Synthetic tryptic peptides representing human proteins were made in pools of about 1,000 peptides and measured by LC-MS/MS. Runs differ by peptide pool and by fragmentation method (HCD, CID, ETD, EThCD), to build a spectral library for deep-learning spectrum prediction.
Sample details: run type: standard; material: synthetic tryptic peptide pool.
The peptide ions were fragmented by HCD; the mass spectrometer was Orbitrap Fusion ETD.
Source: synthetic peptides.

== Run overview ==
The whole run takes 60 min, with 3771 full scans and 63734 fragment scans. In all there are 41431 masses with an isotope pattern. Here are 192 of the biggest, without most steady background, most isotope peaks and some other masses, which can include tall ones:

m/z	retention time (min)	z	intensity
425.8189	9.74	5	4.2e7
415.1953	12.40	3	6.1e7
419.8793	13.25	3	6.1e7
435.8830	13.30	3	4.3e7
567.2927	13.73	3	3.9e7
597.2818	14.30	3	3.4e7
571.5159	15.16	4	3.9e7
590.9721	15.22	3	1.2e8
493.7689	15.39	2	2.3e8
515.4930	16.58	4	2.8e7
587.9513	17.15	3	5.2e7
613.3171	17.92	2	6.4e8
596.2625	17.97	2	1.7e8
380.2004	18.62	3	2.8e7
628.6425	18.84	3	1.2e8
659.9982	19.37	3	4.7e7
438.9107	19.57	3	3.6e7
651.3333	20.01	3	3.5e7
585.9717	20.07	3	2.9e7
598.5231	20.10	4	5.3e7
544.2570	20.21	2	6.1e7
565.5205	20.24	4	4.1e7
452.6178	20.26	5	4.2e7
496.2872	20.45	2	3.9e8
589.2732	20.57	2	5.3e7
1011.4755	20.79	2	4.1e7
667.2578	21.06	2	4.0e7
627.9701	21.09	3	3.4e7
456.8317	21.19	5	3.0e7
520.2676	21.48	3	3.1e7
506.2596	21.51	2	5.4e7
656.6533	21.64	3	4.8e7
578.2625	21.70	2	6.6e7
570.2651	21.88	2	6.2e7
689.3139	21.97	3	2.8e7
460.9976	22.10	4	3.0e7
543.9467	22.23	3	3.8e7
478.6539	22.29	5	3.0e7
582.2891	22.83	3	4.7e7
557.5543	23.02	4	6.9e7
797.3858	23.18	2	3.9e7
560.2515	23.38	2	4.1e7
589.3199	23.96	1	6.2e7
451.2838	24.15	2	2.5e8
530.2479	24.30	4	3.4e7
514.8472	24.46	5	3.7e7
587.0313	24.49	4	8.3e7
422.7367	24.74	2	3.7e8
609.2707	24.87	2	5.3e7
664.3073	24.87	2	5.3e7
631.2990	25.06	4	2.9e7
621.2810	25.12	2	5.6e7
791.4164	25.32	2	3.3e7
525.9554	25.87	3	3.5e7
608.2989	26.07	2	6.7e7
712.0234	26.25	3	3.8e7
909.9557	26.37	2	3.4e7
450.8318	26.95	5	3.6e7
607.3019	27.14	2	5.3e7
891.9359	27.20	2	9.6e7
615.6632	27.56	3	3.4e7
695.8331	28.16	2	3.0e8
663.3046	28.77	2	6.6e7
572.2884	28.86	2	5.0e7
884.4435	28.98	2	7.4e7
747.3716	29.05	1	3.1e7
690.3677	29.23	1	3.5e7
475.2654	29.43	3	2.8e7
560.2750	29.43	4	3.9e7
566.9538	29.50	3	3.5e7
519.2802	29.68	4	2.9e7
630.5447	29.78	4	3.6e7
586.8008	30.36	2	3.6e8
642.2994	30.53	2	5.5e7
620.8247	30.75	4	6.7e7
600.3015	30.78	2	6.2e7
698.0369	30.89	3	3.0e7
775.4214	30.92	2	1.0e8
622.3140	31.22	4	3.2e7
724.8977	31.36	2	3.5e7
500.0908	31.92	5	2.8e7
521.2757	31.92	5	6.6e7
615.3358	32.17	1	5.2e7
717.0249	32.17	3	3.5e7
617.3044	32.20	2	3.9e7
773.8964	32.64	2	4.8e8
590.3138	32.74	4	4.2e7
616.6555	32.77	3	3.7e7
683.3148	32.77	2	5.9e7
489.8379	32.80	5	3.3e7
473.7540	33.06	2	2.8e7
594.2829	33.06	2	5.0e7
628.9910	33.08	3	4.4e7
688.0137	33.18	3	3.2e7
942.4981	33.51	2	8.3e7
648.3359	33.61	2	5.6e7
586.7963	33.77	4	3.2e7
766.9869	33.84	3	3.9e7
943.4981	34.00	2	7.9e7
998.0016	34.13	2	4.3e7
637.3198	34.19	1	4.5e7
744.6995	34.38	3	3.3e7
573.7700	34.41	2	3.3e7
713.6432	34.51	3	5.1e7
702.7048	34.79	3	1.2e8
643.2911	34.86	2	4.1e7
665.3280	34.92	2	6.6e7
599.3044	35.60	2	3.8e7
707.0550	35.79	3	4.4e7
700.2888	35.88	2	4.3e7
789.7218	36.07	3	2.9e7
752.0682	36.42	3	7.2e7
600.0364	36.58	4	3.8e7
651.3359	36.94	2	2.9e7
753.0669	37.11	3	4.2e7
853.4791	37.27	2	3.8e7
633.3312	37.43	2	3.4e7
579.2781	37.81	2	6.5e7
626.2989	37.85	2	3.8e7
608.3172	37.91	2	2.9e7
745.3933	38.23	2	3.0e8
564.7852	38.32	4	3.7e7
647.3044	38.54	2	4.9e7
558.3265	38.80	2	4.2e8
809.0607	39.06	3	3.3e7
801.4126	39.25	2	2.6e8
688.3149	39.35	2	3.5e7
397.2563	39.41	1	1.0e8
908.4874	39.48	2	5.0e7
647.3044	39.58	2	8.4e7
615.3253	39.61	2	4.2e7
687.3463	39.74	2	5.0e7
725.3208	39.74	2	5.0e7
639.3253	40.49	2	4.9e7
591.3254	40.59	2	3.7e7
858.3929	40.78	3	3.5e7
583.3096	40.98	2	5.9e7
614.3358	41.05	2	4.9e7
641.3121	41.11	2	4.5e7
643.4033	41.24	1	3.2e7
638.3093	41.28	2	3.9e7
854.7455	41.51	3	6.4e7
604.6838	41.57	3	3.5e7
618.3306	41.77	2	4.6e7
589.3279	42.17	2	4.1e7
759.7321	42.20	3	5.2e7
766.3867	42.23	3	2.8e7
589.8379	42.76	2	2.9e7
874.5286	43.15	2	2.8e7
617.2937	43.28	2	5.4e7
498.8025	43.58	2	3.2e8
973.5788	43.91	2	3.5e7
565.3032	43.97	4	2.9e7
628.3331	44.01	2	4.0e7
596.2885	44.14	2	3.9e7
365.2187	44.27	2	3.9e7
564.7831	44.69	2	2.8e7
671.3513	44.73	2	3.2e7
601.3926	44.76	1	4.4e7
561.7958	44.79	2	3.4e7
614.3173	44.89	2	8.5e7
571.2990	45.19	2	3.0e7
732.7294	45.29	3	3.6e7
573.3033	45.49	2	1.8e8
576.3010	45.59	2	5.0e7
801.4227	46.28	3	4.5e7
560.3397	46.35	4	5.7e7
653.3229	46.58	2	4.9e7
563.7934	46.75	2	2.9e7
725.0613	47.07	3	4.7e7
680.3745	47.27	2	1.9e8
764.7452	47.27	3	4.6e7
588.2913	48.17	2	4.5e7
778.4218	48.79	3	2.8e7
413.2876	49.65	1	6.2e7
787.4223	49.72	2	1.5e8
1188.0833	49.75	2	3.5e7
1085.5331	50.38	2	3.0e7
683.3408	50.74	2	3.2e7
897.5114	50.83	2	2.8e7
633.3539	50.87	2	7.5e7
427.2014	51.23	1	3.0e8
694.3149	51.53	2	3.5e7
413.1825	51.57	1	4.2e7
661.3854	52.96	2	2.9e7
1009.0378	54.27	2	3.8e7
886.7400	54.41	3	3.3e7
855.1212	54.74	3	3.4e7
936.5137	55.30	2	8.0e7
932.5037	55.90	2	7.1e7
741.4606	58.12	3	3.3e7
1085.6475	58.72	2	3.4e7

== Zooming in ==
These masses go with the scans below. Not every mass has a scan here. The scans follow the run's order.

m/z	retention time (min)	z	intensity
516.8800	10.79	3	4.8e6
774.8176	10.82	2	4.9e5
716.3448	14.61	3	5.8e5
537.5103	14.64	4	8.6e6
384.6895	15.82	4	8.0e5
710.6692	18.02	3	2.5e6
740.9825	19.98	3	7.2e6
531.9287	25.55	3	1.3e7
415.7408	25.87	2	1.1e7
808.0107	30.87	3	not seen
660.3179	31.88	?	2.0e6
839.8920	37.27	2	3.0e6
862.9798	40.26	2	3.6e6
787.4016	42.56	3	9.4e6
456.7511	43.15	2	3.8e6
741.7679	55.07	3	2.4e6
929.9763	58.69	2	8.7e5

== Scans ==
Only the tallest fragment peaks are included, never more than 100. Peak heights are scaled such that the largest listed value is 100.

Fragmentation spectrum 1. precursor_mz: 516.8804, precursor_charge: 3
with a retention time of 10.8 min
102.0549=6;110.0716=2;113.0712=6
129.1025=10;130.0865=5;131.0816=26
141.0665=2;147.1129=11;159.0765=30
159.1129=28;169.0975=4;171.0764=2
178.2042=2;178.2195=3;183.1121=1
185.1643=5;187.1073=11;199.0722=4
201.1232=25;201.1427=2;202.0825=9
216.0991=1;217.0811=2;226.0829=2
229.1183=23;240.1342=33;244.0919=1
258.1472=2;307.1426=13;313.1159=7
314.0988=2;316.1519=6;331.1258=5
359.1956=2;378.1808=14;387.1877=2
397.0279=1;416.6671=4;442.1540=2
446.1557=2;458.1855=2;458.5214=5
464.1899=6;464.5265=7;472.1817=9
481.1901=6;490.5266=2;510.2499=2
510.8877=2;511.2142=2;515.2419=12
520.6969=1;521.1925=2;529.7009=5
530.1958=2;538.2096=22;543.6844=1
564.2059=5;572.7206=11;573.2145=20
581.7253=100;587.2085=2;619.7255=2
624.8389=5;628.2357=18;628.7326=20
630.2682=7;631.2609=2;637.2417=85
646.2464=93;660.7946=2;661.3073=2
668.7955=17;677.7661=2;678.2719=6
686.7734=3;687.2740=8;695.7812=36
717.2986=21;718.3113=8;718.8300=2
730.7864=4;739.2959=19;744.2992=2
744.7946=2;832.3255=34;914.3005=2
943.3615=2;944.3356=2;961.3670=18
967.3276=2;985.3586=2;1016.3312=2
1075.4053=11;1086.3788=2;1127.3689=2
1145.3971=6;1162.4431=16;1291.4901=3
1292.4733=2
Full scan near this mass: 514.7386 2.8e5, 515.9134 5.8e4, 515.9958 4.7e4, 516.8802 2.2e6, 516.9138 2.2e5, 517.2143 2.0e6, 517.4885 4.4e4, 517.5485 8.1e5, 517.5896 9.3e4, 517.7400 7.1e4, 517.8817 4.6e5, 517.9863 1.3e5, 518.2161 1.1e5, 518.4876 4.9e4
Ions assigned: 147.1129 (y1), 307.1426 (y2), 378.1808 (y3), 515.2419 (y4), 630.2682 (y5), 416.6671 (y7²⁺), 961.3670 (y8), 481.1901 (y8²⁺), 1075.4053 (y9), 538.2096 (y9²⁺), 1162.4431 (y10), 581.7253 (y10²⁺), 1291.4901 (y11), 646.2464 (y11²⁺), 695.7812 (y12²⁺), 464.1899 (y12³⁺), 739.2959 (y13²⁺), 159.0765 (b2), 258.1472 (b3), 387.1877 (b4), 717.2986 (b7), 832.3255 (b8), 129.1025 (y1-H2O), 130.0865 (y1-NH3), 943.3615 (y8-H2O), 944.3356 (y8-NH3), 472.1817 (y8-H2O²⁺), 529.7009 (y9-NH3²⁺), 572.7206 (y10-H2O²⁺), 573.2145 (y10-NH3²⁺), 637.2417 (y11-H2O²⁺), 686.7734 (y12-H2O²⁺), 687.2740 (y12-NH3²⁺), 730.7864 (y13-NH3²⁺), 141.0665 (b2-H2O), 240.1342 (b3-H2O), 131.0816 (a2), 359.1956 (a4), 159.1129 (int SV-CO), 169.0975 (int SV-H2O), 187.1073 (int SV), 199.0722 (int ES-H2O), 201.1232 (int VE-CO), 202.0825 (int SN), 216.0991 (int NE-CO), 217.0811 (int ES), 226.0829 (int NE-H2O), 229.1183 (int VE), 244.0919 (int NE), 313.1159 (int ESN-H2O), 316.1519 (int SVE), 331.1258 (int ESN), 446.1557 (int SNED), 102.0549 (imm. E), 110.0716 (imm. H), 464.5265 (y12³⁺ isotope), 530.1958 (y9-NH3²⁺ isotope), 631.2609 (y5 isotope), 718.3113 (b7 isotope), 1292.4733 (y11 isotope)
Peptide matches:
1. ASVESNEDSDHAC(+57.02)K: 0.99

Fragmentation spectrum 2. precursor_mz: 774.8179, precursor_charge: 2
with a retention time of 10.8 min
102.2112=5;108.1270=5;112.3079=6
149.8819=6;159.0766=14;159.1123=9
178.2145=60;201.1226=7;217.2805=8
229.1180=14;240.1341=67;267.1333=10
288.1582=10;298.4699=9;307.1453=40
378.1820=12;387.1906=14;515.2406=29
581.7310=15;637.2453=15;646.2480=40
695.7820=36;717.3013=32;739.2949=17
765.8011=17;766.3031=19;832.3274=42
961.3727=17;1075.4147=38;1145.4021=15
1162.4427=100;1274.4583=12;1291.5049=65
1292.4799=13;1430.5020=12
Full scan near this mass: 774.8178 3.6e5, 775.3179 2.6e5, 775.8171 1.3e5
Same neutral mass as scan 1, in a different charge state and at about the same time. Recurring here: scan 1's y8, y9, y10, y10²⁺, y11, y11²⁺, y12²⁺ and y13²⁺.
Ions assigned: 307.1453 (y2), 378.1820 (y3), 515.2406 (y4), 961.3727 (y8), 1075.4147 (y9), 1162.4427 (y10), 581.7310 (y10²⁺), 1291.5049 (y11), 646.2480 (y11²⁺), 695.7820 (y12²⁺), 739.2949 (y13²⁺), 159.0766 (b2), 387.1906 (b4), 717.3013 (b7), 832.3274 (b8), 1145.4021 (y10-NH3), 1274.4583 (y11-NH3), 637.2453 (y11-H2O²⁺), 240.1341 (b3-H2O), 765.8011 (prec-H2O²⁺), 766.3031 (prec-NH3²⁺), 201.1226 (int VE-CO), 229.1180 (int VE)
Peptide matches:
1. ASVESNEDSDHAC(+57.02)K: 0.99

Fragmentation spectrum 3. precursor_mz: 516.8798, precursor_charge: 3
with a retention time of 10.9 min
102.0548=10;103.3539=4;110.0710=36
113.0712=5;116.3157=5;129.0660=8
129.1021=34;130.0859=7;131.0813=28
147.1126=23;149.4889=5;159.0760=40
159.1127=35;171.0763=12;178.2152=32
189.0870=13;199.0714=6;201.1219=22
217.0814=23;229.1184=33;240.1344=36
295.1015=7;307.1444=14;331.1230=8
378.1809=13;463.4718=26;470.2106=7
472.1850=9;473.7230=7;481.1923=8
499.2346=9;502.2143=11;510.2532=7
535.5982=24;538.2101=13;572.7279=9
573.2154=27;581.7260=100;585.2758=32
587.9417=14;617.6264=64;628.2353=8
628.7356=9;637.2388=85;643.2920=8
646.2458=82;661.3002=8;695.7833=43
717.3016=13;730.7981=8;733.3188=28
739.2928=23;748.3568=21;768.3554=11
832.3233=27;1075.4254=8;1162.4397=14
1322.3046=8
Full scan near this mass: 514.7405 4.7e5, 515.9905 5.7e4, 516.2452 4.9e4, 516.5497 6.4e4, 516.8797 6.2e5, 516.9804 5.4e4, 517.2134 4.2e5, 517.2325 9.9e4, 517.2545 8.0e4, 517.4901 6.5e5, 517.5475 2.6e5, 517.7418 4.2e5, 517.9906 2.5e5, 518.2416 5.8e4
The same precursor as scan 1 and at about the same time. Shared peaks include that scan's y8²⁺, y9, y9²⁺, y10, y10²⁺, y11²⁺, y12²⁺ and y13²⁺.
Ions assigned: 147.1126 (y1), 307.1444 (y2), 378.1809 (y3), 481.1923 (y8²⁺), 1075.4254 (y9), 538.2101 (y9²⁺), 1162.4397 (y10), 581.7260 (y10²⁺), 646.2458 (y11²⁺), 695.7833 (y12²⁺), 739.2928 (y13²⁺), 159.0760 (b2), 717.3016 (b7), 832.3233 (b8), 129.1021 (y1-H2O), 130.0859 (y1-NH3), 472.1850 (y8-H2O²⁺), 572.7279 (y10-H2O²⁺), 573.2154 (y10-NH3²⁺), 637.2388 (y11-H2O²⁺), 730.7981 (y13-NH3²⁺), 240.1344 (b3-H2O), 131.0813 (a2), 189.0870 (int ES-CO), 199.0714 (int ES-H2O), 201.1219 (int VE-CO), 217.0814 (int ES), 229.1184 (int VE), 331.1230 (int ESN), 102.0548 (imm. E), 110.0710 (imm. H)
Peptide matches:
1. ASVESNEDSDHAC(+57.02)K: 0.99

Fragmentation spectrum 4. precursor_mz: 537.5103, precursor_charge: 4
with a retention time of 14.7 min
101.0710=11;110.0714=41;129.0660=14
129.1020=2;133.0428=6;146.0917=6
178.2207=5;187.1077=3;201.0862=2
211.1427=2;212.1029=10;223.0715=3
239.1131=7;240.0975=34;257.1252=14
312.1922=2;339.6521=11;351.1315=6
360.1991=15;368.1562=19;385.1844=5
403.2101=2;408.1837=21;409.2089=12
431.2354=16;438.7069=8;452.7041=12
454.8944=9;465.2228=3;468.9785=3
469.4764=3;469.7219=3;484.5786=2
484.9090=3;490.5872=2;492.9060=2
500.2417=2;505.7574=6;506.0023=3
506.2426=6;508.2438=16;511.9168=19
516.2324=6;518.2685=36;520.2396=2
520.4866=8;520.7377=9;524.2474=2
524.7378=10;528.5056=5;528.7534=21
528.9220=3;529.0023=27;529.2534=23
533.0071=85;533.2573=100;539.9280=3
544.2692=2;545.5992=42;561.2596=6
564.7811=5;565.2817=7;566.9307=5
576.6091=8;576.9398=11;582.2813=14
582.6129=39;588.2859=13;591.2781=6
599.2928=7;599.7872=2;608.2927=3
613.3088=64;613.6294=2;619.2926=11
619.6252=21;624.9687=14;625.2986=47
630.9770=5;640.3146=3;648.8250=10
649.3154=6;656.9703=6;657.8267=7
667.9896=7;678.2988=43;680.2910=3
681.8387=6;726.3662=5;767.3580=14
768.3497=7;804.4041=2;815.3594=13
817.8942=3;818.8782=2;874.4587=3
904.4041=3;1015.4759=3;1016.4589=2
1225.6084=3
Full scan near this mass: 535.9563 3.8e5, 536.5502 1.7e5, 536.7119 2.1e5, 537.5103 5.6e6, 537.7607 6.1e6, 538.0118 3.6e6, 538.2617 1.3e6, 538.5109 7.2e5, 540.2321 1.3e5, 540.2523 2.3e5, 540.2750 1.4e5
Ions assigned: 360.1991 (y4), 431.2354 (y5), 518.2685 (y6), 678.2988 (y7), 339.6521 (y7²⁺), 815.3594 (y8), 408.1837 (y8²⁺), 1015.4759 (y10), 508.2438 (y10²⁺), 564.7811 (y11²⁺), 1225.6084 (y12), 613.3088 (y12²⁺), 409.2089 (y12³⁺), 681.8387 (y13²⁺), 454.8944 (y13³⁺), 492.9060 (y14³⁺), 511.9168 (y15³⁺), 817.8942 (y16²⁺), 545.5992 (y16³⁺), 588.2859 (y17³⁺), 630.9770 (y18³⁺), 257.1252 (b2), 385.1844 (b3), 239.1131 (b2-H2O), 240.0975 (b2-NH3), 368.1562 (b3-NH3), 904.4041 (b8-H2O), 452.7041 (b8-H2O²⁺), 608.2927 (b11-H2O²⁺), 657.8267 (b12-H2O²⁺), 726.3662 (b13-H2O²⁺), 101.0710 (a1), 533.0071 (prec-H2O⁴⁺), 533.2573 (prec-NH3⁴⁺), 129.0660 (int AG), 211.1427 (int PI), 312.1922 (int PIT), 110.0714 (imm. H), 133.0428 (imm. C(cam)), 565.2817 (y11²⁺ isotope)
Peptide matches:
1. QQQQTGNHPITVHC(+57.02)SAGAGR: 0.99

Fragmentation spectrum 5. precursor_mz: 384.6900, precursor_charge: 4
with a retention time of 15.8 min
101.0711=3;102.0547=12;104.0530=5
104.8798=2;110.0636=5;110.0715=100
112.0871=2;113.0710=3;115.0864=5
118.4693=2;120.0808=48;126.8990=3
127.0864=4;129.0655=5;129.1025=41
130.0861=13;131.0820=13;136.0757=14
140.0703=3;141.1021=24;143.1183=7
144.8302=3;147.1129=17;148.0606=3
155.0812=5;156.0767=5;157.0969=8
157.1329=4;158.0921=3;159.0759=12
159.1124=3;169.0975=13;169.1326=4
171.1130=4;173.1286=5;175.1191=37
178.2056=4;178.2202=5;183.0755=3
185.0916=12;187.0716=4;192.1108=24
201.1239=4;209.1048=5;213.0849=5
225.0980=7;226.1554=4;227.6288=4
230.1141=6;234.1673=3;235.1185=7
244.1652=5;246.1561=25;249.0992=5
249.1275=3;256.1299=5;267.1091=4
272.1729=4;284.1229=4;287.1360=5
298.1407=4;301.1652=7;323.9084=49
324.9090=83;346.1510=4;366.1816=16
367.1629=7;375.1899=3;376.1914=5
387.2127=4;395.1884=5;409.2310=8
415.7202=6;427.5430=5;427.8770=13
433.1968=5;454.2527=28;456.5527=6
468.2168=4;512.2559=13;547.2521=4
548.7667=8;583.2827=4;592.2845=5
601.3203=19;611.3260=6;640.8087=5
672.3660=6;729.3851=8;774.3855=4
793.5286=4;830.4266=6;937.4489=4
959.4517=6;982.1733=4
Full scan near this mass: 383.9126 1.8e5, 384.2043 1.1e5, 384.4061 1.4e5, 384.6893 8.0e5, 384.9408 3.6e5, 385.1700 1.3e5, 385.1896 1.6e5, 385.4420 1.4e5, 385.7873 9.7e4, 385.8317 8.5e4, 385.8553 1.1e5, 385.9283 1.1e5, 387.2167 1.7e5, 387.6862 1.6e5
Ions assigned: 175.1191 (y1), 246.1561 (y2), 192.1108 (y3²⁺), 454.2527 (y4), 227.6288 (y4²⁺), 601.3203 (y5), 301.1652 (y5²⁺), 672.3660 (y6), 729.3851 (y7), 830.4266 (y8), 415.7202 (y8²⁺), 548.7667 (y10²⁺), 366.1816 (y10³⁺), 592.2845 (y11²⁺), 395.1884 (y11³⁺), 640.8087 (y12²⁺), 427.5430 (y12³⁺), 456.5527 (y13³⁺), 169.0975 (b2), 256.1299 (b3), 468.2168 (b10²⁺), 158.0921 (y1-NH3), 583.2827 (y11-H2O²⁺), 141.1021 (a2), 101.0711 (int GA-CO), 129.0655 (int GA), 131.0820 (int AS-CO), 157.0969 (int SP-CO), 159.0759 (int AS), 185.0916 (int SP), 209.1048 (int AH), 225.0980 (int SH), 230.1141 (int TGA), 249.0992 (int HE-H2O), 267.1091 (int HE), 102.0547 (imm. E), 110.0715 (imm. H), 112.0871 (imm. R-NH3), 120.0808 (imm. F)
Peptide matches:
1. PASPSHETGAFAHAR: 0.99

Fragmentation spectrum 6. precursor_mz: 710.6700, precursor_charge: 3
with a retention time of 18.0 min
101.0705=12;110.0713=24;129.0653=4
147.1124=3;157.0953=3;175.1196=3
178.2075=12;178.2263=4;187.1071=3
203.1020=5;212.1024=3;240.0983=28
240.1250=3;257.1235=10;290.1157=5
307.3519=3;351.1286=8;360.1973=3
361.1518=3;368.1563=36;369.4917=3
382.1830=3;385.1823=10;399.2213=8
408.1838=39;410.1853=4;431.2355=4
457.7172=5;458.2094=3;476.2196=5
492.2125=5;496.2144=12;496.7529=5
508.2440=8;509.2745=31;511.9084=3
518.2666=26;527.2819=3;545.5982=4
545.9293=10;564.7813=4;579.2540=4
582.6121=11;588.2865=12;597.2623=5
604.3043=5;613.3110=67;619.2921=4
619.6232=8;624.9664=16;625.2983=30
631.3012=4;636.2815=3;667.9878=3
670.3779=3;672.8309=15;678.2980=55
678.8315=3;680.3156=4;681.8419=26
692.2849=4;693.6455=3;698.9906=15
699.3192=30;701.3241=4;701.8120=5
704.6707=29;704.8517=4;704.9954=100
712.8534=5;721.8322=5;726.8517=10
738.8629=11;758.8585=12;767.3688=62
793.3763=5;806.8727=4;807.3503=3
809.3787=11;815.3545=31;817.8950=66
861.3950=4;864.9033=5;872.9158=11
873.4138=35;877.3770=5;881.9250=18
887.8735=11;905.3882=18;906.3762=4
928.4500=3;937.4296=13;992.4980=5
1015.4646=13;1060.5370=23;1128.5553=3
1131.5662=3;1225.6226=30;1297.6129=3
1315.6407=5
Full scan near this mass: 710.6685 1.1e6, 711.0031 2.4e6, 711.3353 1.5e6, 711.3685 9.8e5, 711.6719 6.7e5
Compared with scan 4, the neutral mass is about 17.02 Da lighter. The peaks in common include scan 4's y10, y10²⁺, y11²⁺, y12, y12²⁺, y13²⁺, y16²⁺ and y17³⁺. Moved by the same mass: scan 4's b2 to 240.0983, b3 to 368.1563.
Ions assigned: 175.1196 (y1), 360.1973 (y4), 431.2355 (y5), 518.2666 (y6), 678.2980 (y7), 815.3545 (y8), 408.1838 (y8²⁺), 457.7172 (y9²⁺), 1015.4646 (y10), 508.2440 (y10²⁺), 1128.5553 (y11), 564.7813 (y11²⁺), 1225.6226 (y12), 613.3110 (y12²⁺), 681.8419 (y13²⁺), 738.8629 (y14²⁺), 767.3688 (y15²⁺), 817.8950 (y16²⁺), 881.9250 (y17²⁺), 588.2865 (y17³⁺), 240.0983 (b2), 368.1563 (b3), 496.2144 (b4), 597.2623 (b5), 905.3882 (b8), 1315.6407 (b12), 726.8517 (b13²⁺), 806.8727 (b14²⁺), 604.3043 (y12-H2O²⁺), 672.8309 (y13-H2O²⁺), 758.8585 (y15-NH3²⁺), 809.3787 (y16-NH3²⁺), 872.9158 (y17-H2O²⁺), 873.4138 (y17-NH3²⁺), 937.4296 (y18-NH3²⁺), 351.1286 (b3-NH3), 579.2540 (b5-H2O), 636.2815 (b6-H2O), 1297.6129 (b12-H2O), 877.3770 (b16-NH3²⁺), 212.1024 (a2), 704.6707 (prec-H2O³⁺), 704.9954 (prec-NH3³⁺), 129.0653 (int AG), 257.1235 (int QQ), 385.1823 (int QQQ), 410.1853 (int TGNH), 101.0705 (imm. Q), 110.0713 (imm. H), 906.3762 (b8 isotope)
Peptide matches:
1. (-17.03)-QQQQTGNHPITVHC(+57.02)SAGAGR: 0.99

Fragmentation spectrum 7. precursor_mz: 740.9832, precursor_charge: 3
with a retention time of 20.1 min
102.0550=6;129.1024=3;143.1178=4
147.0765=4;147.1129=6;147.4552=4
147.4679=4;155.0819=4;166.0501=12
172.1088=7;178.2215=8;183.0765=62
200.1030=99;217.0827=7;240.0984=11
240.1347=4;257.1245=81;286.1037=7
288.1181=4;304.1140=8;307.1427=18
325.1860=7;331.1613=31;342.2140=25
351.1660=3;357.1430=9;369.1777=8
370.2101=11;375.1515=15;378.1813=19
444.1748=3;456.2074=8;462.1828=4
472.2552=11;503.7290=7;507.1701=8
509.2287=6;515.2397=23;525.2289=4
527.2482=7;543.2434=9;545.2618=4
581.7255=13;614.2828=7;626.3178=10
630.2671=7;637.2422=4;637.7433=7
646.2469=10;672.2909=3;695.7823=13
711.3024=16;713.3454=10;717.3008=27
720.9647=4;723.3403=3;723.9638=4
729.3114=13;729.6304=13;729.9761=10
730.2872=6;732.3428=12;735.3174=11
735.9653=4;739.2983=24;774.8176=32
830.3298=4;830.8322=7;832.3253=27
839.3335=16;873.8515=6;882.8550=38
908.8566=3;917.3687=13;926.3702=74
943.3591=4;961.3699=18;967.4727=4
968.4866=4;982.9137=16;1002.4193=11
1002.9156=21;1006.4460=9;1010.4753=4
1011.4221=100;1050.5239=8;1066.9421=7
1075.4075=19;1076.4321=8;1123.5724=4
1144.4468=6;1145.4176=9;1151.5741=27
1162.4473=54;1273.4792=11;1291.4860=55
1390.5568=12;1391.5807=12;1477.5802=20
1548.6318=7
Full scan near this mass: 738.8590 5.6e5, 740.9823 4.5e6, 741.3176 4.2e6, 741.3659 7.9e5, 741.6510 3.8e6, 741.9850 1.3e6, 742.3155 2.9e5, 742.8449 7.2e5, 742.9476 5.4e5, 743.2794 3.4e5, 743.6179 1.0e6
Relative to scan 2, the neutral mass is about 672.31 Da heavier. Recurring here: that scan's y8, y9, y10, y10²⁺, y11, y11²⁺, y12²⁺ and y13²⁺.
Ions assigned: 147.1129 (y1), 307.1427 (y2), 378.1813 (y3), 515.2397 (y4), 630.2671 (y5), 717.3008 (y6), 832.3253 (y7), 961.3699 (y8), 1075.4075 (y9), 1162.4473 (y10), 581.7255 (y10²⁺), 1291.4860 (y11), 646.2469 (y11²⁺), 1390.5568 (y12), 695.7823 (y12²⁺), 1477.5802 (y13), 739.2983 (y13²⁺), 1548.6318 (y14), 774.8176 (y14²⁺), 839.3335 (y15²⁺), 882.8550 (y16²⁺), 926.3702 (y17²⁺), 982.9137 (y18²⁺), 1011.4221 (y19²⁺), 200.1030 (b2), 257.1245 (b3), 370.2101 (b4), 129.1024 (y1-H2O), 943.3591 (y8-H2O), 1145.4176 (y10-NH3), 1273.4792 (y11-H2O), 637.2422 (y11-H2O²⁺), 730.2872 (y13-H2O²⁺), 830.3298 (y15-H2O²⁺), 830.8322 (y15-NH3²⁺), 873.8515 (y16-H2O²⁺), 917.3687 (y17-H2O²⁺), 1002.4193 (y19-H2O²⁺), 1002.9156 (y19-NH3²⁺), 1066.9421 (y20-NH3²⁺), 183.0765 (b2-NH3), 240.0984 (b3-NH3), 527.2482 (b6-NH3), 172.1088 (a2), 342.2140 (a4), 217.0827 (int SE), 286.1037 (int SSE-H2O), 288.1181 (int SEA), 304.1140 (int SSE), 375.1515 (int SSEA), 102.0550 (imm. E), 1391.5807 (y12 isotope)
Peptide matches:
1. AQGLSSEASVESNEDSDHAC(+57.02)K: 0.99

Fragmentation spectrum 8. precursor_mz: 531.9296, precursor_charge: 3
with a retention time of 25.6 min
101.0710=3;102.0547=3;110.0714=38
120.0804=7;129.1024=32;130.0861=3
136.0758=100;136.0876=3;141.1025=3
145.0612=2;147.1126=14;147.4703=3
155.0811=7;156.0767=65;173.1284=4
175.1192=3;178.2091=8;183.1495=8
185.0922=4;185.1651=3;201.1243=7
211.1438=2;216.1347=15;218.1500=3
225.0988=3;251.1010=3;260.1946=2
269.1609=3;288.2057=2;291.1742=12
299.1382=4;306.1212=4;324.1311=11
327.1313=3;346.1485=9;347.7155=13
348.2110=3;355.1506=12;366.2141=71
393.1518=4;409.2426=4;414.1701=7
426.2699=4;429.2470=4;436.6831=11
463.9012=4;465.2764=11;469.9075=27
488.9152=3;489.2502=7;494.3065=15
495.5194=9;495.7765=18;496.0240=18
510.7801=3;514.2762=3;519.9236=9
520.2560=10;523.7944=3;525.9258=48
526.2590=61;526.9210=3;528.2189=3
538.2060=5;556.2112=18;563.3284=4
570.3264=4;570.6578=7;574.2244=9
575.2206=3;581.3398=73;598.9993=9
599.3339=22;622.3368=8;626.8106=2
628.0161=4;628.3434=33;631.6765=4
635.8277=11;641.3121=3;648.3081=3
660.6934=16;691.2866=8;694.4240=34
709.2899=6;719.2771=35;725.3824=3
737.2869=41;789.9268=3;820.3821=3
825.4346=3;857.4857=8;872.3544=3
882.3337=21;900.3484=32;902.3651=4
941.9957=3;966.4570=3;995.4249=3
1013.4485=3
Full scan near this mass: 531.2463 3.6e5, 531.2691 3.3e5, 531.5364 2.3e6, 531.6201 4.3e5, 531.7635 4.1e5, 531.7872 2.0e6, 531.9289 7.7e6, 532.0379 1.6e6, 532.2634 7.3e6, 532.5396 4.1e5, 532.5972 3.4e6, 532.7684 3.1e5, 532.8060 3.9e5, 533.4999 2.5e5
Ions assigned: 156.0767 (y1), 269.1609 (y2), 366.2141 (y3), 494.3065 (y4), 581.3398 (y5), 291.1742 (y5²⁺), 694.4240 (y6), 347.7155 (y6²⁺), 857.4857 (y7), 429.2470 (y7²⁺), 510.7801 (y8²⁺), 635.8277 (y10²⁺), 469.9075 (y11³⁺), 488.9152 (y12³⁺), 324.1311 (b3), 574.2244 (b5), 737.2869 (b6), 900.3484 (b7), 563.3284 (y5-H2O), 306.1212 (b3-H2O), 393.1518 (b4-H2O), 556.2112 (b5-H2O), 719.2771 (b6-H2O), 882.3337 (b7-H2O), 995.4249 (b8-H2O), 102.0547 (a1), 709.2899 (a6), 872.3544 (a7), 525.9258 (prec-H2O³⁺), 526.2590 (prec-NH3³⁺), 173.1284 (int IS-CO), 183.1495 (int PI-CO), 201.1243 (int IS), 211.1438 (int PI), 216.1347 (int SK), 225.0988 (int HS), 251.1010 (int SY), 299.1382 (int YY-CO), 327.1313 (int YY), 414.1701 (int SYY), 426.2699 (int ISKP), 110.0714 (imm. H), 136.0758 (imm. Y), 348.2110 (y6²⁺ isotope), 575.2206 (b5 isotope)
Peptide matches:
1. EGHSYYYISKPIH: 0.99

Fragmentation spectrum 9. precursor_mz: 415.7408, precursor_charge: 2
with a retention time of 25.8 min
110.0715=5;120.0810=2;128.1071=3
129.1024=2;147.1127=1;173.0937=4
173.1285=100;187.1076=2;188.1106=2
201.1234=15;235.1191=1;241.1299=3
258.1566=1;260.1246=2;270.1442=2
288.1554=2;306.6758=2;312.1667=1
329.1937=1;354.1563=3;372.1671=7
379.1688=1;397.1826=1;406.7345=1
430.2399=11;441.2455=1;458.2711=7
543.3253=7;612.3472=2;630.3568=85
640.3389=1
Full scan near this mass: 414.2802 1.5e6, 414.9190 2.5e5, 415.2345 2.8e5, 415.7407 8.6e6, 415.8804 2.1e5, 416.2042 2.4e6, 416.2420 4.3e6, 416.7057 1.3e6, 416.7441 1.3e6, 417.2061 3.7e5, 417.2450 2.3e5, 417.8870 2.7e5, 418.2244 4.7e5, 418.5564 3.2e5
Ions assigned: 173.0937 (y2), 329.1937 (y3), 430.2399 (y4), 543.3253 (y5), 630.3568 (y6), 201.1234 (b2), 288.1554 (b3), 312.1667 (y3-NH3), 612.3472 (y6-H2O), 306.6758 (y6-H2O²⁺), 270.1442 (b3-H2O), 173.1285 (a2), 406.7345 (prec-H2O²⁺), 258.1566 (int TR), 458.2711 (int SLTR)
Peptide matches:
1. SISLTRPG: 0.99

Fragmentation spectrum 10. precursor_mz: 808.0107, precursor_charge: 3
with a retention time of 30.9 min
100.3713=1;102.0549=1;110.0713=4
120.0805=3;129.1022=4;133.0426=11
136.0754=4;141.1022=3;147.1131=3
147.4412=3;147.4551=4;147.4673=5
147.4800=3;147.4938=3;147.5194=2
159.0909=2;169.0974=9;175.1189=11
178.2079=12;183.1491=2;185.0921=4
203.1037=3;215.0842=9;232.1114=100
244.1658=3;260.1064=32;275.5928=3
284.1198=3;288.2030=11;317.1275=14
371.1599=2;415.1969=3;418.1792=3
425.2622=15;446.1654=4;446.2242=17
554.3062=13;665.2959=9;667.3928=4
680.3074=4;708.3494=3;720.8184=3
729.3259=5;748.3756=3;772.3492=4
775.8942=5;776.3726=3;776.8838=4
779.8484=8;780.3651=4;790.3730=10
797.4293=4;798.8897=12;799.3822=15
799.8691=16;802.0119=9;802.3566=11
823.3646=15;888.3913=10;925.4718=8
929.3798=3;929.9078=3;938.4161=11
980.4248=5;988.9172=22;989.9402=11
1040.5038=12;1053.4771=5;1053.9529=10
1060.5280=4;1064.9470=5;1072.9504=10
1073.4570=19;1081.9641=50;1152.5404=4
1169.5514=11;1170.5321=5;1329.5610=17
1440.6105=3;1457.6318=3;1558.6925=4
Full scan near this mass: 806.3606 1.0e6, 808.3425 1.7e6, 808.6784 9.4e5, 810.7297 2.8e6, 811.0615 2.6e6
Ions assigned: 175.1189 (y1), 288.2030 (y2), 425.2622 (y3), 554.3062 (y4), 667.3928 (y5), 925.4718 (y7), 1040.5038 (y8), 1169.5514 (y9), 1329.5610 (y10), 665.2959 (y10²⁺), 1457.6318 (y11), 729.3259 (y11²⁺), 1558.6925 (y12), 779.8484 (y12²⁺), 823.3646 (y13²⁺), 938.4161 (y15²⁺), 988.9172 (y16²⁺), 1053.4771 (y17²⁺), 1081.9641 (y18²⁺), 260.1064 (b2), 317.1275 (b3), 446.1654 (b4), 1152.5404 (y9-NH3), 1440.6105 (y11-NH3), 720.8184 (y11-NH3²⁺), 929.9078 (y15-NH3²⁺), 980.4248 (y16-NH3²⁺), 1072.9504 (y18-H2O²⁺), 1073.4570 (y18-NH3²⁺), 133.0426 (a1), 232.1114 (a2), 418.1792 (a4), 802.0119 (prec-H2O³⁺), 185.0921 (int TT-H2O), 203.1037 (int TT), 102.0549 (imm. E), 110.0713 (imm. H), 802.3566 (prec-H2O³⁺ isotope)
Peptide matches:
1. C(+57.02)VGETTESTQC(+57.02)EDEELEHLR: 0.99

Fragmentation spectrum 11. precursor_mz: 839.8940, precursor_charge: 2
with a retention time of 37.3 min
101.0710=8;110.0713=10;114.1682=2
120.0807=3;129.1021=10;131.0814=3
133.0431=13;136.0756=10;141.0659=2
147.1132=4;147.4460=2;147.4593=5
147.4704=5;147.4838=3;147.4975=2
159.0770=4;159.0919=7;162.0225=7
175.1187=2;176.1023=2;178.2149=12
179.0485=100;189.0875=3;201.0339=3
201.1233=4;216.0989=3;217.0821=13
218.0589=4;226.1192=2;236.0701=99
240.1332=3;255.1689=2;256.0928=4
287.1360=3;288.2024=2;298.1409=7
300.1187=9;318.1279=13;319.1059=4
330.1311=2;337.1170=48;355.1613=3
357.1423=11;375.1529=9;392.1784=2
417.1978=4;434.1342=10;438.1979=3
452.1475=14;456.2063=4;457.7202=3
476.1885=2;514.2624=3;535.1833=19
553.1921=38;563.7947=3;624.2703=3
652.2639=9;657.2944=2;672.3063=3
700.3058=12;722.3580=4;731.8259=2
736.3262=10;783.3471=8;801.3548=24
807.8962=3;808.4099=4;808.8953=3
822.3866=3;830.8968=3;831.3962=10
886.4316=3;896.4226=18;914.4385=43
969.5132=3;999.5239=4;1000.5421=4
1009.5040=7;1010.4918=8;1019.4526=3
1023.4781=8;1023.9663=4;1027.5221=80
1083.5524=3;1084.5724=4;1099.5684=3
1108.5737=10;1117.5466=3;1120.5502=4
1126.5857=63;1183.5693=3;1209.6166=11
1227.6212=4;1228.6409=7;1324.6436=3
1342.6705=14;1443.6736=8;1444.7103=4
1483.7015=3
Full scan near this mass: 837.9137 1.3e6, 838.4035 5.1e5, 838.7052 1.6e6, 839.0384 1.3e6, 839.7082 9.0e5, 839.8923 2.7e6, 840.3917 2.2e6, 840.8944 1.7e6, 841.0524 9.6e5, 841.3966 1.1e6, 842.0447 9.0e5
Ions assigned: 179.0485 (y1), 236.0701 (y2), 337.1170 (y3), 452.1475 (y4), 553.1921 (y5), 652.2639 (y6), 159.0770 (b2), 287.1360 (b3), 700.3058 (b6), 801.3548 (b7), 914.4385 (b8), 457.7202 (b8²⁺), 1027.5221 (b9), 514.2624 (b9²⁺), 1126.5857 (b10), 563.7947 (b10²⁺), 1227.6212 (b11), 1342.6705 (b12), 722.3580 (b13²⁺), 218.0589 (y2-H2O), 319.1059 (y3-H2O), 434.1342 (y4-H2O), 535.1833 (y5-H2O), 141.0659 (b2-H2O), 783.3471 (b7-H2O), 392.1784 (b7-H2O²⁺), 896.4226 (b8-H2O), 1009.5040 (b9-H2O), 1010.4918 (b9-NH3), 1108.5737 (b10-H2O), 1209.6166 (b11-H2O), 1324.6436 (b12-H2O), 1483.7015 (b14-NH3), 131.0814 (a2), 672.3063 (a6), 886.4316 (a8), 999.5239 (a9), 830.8968 (prec-H2O²⁺), 189.0875 (int TD-CO), 201.1233 (int VT), 217.0821 (int TD), 300.1187 (int TDT-H2O), 318.1279 (int TDT), 375.1529 (int TDTG), 417.1978 (int VTDT), 101.0710 (imm. Q), 110.0713 (imm. H), 120.0807 (imm. F), 133.0431 (imm. C(cam)), 1000.5421 (a9 isotope)
Peptide matches:
1. SAQFEHTLLVTDTGC(+57.02): 0.99

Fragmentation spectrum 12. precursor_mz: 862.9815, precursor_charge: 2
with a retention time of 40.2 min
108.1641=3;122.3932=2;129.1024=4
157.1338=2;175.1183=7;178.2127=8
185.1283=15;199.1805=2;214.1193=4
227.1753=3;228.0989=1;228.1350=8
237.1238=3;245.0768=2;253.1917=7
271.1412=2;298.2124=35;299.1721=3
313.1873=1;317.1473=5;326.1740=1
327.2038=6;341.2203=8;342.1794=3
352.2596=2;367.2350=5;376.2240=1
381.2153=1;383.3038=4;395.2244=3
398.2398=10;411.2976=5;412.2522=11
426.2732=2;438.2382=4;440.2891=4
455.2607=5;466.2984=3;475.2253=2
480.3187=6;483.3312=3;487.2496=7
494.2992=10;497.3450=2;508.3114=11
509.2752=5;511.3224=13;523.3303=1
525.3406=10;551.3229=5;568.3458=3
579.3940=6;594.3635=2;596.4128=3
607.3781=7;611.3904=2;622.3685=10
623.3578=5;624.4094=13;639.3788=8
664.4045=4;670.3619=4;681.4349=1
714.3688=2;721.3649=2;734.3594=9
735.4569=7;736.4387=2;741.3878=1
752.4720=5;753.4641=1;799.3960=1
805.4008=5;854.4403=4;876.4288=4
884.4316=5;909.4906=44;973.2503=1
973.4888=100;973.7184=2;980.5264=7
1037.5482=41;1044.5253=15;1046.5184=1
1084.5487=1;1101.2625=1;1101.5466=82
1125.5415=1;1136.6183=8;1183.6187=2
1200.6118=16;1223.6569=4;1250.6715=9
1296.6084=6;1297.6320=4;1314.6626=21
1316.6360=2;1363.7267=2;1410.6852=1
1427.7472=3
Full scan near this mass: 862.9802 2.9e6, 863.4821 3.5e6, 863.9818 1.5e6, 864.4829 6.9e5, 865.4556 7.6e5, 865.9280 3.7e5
Ions assigned: 175.1183 (y1), 734.3594 (y7), 805.4008 (y8), 876.4288 (y9), 973.4888 (y10), 487.2496 (y10²⁺), 1044.5253 (y11), 1101.5466 (y12), 1200.6118 (y13), 1314.6626 (y14), 1427.7472 (y15), 714.3688 (y15²⁺), 185.1283 (b2), 298.2124 (b3), 411.2976 (b4), 525.3406 (b5), 624.4094 (b6), 681.4349 (b7), 752.4720 (b8), 670.3619 (y7-CH4SO), 909.4906 (y10-CH4SO), 980.5264 (y11-CH4SO), 1037.5482 (y12-CH4SO), 1136.6183 (y13-CH4SO), 1250.6715 (y14-CH4SO), 1297.6320 (y14-NH3), 508.3114 (b5-NH3), 607.3781 (b6-NH3), 664.4045 (b7-NH3), 1363.7267 (b15-NH3), 157.1338 (a2), 383.3038 (a4), 497.3450 (a5), 596.4128 (a6), 199.1805 (int IL-CO), 214.1193 (int NV), 227.1753 (int IL), 228.1350 (int LN), 271.1412 (int NVG), 327.2038 (int LNV), 341.2203 (int ILN), 342.1794 (int NVGA), 412.2522 (int AILN), 440.2891 (int ILNV), 753.4641 (b8 isotope)
Peptide matches:
1. LAILNVGAPAAGM(+15.99)NAAVR: 0.99

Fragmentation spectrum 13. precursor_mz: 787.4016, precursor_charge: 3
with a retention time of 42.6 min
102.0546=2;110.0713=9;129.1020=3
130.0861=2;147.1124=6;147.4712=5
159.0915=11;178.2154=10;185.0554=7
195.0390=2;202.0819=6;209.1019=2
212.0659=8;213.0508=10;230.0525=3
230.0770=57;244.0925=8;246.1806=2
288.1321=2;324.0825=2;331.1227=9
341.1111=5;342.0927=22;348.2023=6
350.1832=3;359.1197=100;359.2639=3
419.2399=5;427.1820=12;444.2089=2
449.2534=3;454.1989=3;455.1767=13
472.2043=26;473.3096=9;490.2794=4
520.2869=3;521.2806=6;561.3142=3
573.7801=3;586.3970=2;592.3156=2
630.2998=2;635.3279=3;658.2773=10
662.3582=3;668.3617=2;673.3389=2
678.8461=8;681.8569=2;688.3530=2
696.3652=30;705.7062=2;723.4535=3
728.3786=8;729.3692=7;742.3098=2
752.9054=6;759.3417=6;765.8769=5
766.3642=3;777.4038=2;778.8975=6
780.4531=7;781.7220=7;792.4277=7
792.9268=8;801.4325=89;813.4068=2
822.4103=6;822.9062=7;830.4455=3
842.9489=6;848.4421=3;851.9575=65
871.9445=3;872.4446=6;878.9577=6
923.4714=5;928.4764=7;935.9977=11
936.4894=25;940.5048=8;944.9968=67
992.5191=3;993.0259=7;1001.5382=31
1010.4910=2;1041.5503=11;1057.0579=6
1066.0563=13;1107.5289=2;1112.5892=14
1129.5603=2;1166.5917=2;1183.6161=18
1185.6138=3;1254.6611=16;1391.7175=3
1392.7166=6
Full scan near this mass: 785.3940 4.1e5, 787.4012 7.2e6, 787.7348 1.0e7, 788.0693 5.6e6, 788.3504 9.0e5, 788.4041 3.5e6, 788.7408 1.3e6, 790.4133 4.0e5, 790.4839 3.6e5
Ions assigned: 147.1124 (y1), 246.1806 (y2), 359.2639 (y3), 473.3096 (y4), 586.3970 (y5), 723.4535 (y6), 940.5048 (y8), 1041.5503 (y9), 521.2806 (y9²⁺), 1112.5892 (y10), 1183.6161 (y11), 592.3156 (y11²⁺), 1254.6611 (y12), 1391.7175 (y13), 696.3652 (y13²⁺), 752.9054 (y14²⁺), 801.4325 (y15²⁺), 851.9575 (y16²⁺), 944.9968 (y17²⁺), 1001.5382 (y18²⁺), 1066.0563 (y19²⁺), 230.0770 (b2), 359.1197 (b3), 472.2043 (b4), 658.2773 (b5), 1107.5289 (b20²⁺), 129.1020 (y1-H2O), 130.0861 (y1-NH3), 923.4714 (y8-NH3), 1166.5917 (y11-NH3), 792.4277 (y15-H2O²⁺), 792.9268 (y15-NH3²⁺), 842.9489 (y16-H2O²⁺), 935.9977 (y17-H2O²⁺), 936.4894 (y17-NH3²⁺), 993.0259 (y18-NH3²⁺), 1057.0579 (y19-H2O²⁺), 212.0659 (b2-H2O), 213.0508 (b2-NH3), 341.1111 (b3-H2O), 342.0927 (b3-NH3), 454.1989 (b4-H2O), 455.1767 (b4-NH3), 742.3098 (b6-NH3), 202.0819 (a2), 331.1227 (a3), 444.2089 (a4), 781.7220 (prec-NH3³⁺), 209.1019 (int HA), 244.0925 (int NE), 288.1321 (int WT), 348.2023 (int PLH), 419.2399 (int PLHA), 449.2534 (int TPLH), 490.2794 (int PLHAA), 561.3142 (int PLHAAA), 102.0546 (imm. E), 110.0713 (imm. H), 159.0915 (imm. W)
Peptide matches:
1. DNELWTPLHAAATC(+57.02)GHINLVK: 0.99

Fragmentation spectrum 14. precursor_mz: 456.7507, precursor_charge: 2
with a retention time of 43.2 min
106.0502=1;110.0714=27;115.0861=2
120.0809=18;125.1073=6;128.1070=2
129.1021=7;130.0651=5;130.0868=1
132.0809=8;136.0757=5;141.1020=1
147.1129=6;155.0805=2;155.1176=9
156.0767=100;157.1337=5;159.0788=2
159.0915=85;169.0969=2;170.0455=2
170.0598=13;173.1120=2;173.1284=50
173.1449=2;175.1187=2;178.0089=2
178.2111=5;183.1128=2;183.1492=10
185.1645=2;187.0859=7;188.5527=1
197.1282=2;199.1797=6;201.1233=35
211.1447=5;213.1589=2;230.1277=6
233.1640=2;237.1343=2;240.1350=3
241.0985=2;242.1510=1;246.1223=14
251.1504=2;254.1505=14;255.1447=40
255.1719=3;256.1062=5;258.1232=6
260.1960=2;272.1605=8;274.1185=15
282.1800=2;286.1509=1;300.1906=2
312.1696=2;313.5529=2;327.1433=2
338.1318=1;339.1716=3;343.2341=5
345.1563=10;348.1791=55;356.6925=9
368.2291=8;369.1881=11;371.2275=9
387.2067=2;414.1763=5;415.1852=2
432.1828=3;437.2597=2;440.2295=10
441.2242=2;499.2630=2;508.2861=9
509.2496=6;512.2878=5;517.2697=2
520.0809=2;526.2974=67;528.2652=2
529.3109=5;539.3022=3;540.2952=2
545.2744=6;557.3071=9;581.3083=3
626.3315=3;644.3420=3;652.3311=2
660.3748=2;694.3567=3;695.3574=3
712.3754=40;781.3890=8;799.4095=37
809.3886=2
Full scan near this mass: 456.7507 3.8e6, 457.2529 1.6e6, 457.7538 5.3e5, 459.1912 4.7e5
Ions assigned: 156.0767 (y1), 255.1447 (y2), 368.2291 (y3), 526.2974 (y5), 712.3754 (y6), 356.6925 (y6²⁺), 799.4095 (y7), 201.1233 (b2), 387.2067 (b3), 545.2744 (b5), 237.1343 (y2-H2O), 508.2861 (y5-H2O), 183.1128 (b2-H2O), 369.1881 (b3-H2O), 440.2295 (b4-H2O), 173.1284 (a2), 517.2697 (a5), 159.0788 (int AS), 185.1645 (int LV-CO), 213.1589 (int LV), 230.1277 (int WA-CO), 246.1223 (int SW-CO), 254.1505 (int ASL-H2O), 256.1062 (int SW-H2O), 258.1232 (int WA), 272.1605 (int ASL), 274.1185 (int SW), 282.1800 (int SLV-H2O), 300.1906 (int SLV), 327.1433 (int SWA-H2O), 345.1563 (int SWA), 371.2275 (int ASLV), 432.1828 (int SWAS), 110.0714 (imm. H), 159.0915 (imm. W)
Peptide matches:
1. LSWASLVH: 0.99

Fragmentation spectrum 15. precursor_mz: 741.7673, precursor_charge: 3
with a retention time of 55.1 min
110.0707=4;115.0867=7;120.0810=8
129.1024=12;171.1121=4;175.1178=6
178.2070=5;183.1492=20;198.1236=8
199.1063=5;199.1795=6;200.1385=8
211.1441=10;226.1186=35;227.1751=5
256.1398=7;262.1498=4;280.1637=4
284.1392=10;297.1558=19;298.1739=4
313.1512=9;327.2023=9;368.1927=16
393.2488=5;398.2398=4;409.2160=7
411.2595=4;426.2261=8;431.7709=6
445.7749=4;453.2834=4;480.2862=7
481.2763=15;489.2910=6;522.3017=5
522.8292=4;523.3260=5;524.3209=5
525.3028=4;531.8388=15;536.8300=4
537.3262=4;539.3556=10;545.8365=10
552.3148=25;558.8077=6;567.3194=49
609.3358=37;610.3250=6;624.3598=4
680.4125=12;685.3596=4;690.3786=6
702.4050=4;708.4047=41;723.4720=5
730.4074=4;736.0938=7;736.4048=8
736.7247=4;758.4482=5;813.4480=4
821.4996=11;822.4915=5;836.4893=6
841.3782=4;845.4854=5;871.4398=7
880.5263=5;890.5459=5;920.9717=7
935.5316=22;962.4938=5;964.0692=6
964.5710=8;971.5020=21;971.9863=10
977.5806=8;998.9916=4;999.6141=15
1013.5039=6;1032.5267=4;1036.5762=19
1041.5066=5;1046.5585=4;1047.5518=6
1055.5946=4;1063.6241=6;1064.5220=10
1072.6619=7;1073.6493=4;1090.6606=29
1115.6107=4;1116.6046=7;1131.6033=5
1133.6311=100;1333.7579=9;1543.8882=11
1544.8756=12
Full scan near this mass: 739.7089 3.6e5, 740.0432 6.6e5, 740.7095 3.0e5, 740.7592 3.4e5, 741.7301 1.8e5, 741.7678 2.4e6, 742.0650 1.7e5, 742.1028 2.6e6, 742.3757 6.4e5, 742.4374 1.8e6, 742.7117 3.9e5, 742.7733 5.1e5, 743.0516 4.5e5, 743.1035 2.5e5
Ions assigned: 175.1178 (y1), 262.1498 (y2), 409.2160 (y3), 522.3017 (y4), 609.3358 (y5), 708.4047 (y6), 821.4996 (y7), 935.5316 (y8), 1036.5762 (y9), 1133.6311 (y10), 567.3194 (y10²⁺), 1333.7579 (y12), 1543.8882 (y14), 836.4893 (y15²⁺), 964.0692 (y18²⁺), 1063.6241 (y20²⁺), 226.1186 (b2), 297.1558 (b3), 368.1927 (b4), 481.2763 (b5), 552.3148 (b6), 680.4125 (b7), 890.5459 (b9), 445.7749 (b9²⁺), 977.5806 (b10), 489.2910 (b10²⁺), 1090.6606 (b11), 545.8365 (b11²⁺), 758.4482 (b15²⁺), 1115.6107 (y10-H2O), 1116.6046 (y10-NH3), 558.8077 (y10-NH3²⁺), 480.2862 (b10-H2O²⁺), 1072.6619 (b11-H2O), 1073.6493 (b11-NH3), 536.8300 (b11-H2O²⁺), 537.3262 (b11-NH3²⁺), 198.1236 (a2), 453.2834 (a5), 524.3209 (a6), 736.0938 (prec-NH3³⁺), 171.1121 (int PT-CO), 183.1492 (int PI-CO), 199.1063 (int PT), 200.1385 (int AK), 211.1441 (int PI), 280.1637 (int PIS-H2O), 298.1739 (int PIS), 313.1512 (int PTN), 327.2023 (int NLV), 411.2595 (int PISI), 525.3028 (int PTNLV), 120.0810 (imm. F), 822.4915 (y7 isotope), 964.5710 (y18²⁺ isotope), 1544.8756 (y14 isotope)
Peptide matches:
1. PQAALAKPISIPTNLVSLFSR: 0.99

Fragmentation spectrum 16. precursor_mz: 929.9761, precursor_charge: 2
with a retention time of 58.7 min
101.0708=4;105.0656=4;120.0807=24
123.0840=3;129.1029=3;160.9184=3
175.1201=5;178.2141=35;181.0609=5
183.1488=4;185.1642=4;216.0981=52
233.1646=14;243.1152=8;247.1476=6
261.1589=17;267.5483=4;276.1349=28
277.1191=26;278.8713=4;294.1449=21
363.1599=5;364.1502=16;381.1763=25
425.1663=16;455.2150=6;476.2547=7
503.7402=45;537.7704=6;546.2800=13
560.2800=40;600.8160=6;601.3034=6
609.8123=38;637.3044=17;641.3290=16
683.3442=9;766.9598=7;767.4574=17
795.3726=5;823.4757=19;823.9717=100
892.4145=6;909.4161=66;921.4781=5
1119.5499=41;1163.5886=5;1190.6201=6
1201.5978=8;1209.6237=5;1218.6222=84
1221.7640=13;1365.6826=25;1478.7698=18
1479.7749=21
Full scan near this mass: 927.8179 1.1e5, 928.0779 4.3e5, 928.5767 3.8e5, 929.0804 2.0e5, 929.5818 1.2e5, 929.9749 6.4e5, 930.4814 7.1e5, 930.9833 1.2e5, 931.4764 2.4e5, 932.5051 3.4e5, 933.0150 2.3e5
Ions assigned: 294.1449 (y2), 381.1763 (y3), 641.3290 (y5), 637.3044 (b6), 795.3726 (b8), 909.4161 (b9), 455.2150 (b9²⁺), 503.7402 (b10²⁺), 1119.5499 (b11), 560.2800 (b11²⁺), 1218.6222 (b12), 609.8123 (b12²⁺), 1365.6826 (b13), 683.3442 (b13²⁺), 1478.7698 (b14), 276.1349 (y2-H2O), 277.1191 (y2-NH3), 363.1599 (y3-H2O), 364.1502 (y3-NH3), 476.2547 (y4-H2O), 1201.5978 (b12-NH3), 601.3034 (b12-NH3²⁺), 1190.6201 (a12), 216.0981 (int TN), 233.1646 (int FL-CO), 247.1476 (int VF), 261.1589 (int FL), 101.0708 (imm. Q), 120.0807 (imm. F), 1479.7749 (b14 isotope)
Peptide matches:
1. HSNLGQGTNPLVFLSQF: 0.99

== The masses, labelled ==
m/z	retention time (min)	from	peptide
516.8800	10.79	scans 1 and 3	ASVESNEDSDHAC(+57.02)K
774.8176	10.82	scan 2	ASVESNEDSDHAC(+57.02)K
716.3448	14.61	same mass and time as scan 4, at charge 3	QQQQTGNHPITVHC(+57.02)SAGAGR
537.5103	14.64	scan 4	QQQQTGNHPITVHC(+57.02)SAGAGR
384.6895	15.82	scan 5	PASPSHETGAFAHAR
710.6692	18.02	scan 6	(-17.03)-QQQQTGNHPITVHC(+57.02)SAGAGR
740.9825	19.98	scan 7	AQGLSSEASVESNEDSDHAC(+57.02)K
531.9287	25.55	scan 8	EGHSYYYISKPIH
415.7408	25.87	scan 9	SISLTRPG
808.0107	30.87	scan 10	C(+57.02)VGETTESTQC(+57.02)EDEELEHLR
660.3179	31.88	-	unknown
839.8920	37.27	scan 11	SAQFEHTLLVTDTGC(+57.02)
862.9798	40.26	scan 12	LAILNVGAPAAGM(+15.99)NAAVR
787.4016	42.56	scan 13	DNELWTPLHAAATC(+57.02)GHINLVK
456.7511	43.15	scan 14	LSWASLVH
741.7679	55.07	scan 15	PQAALAKPISIPTNLVSLFSR
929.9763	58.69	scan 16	HSNLGQGTNPLVFLSQF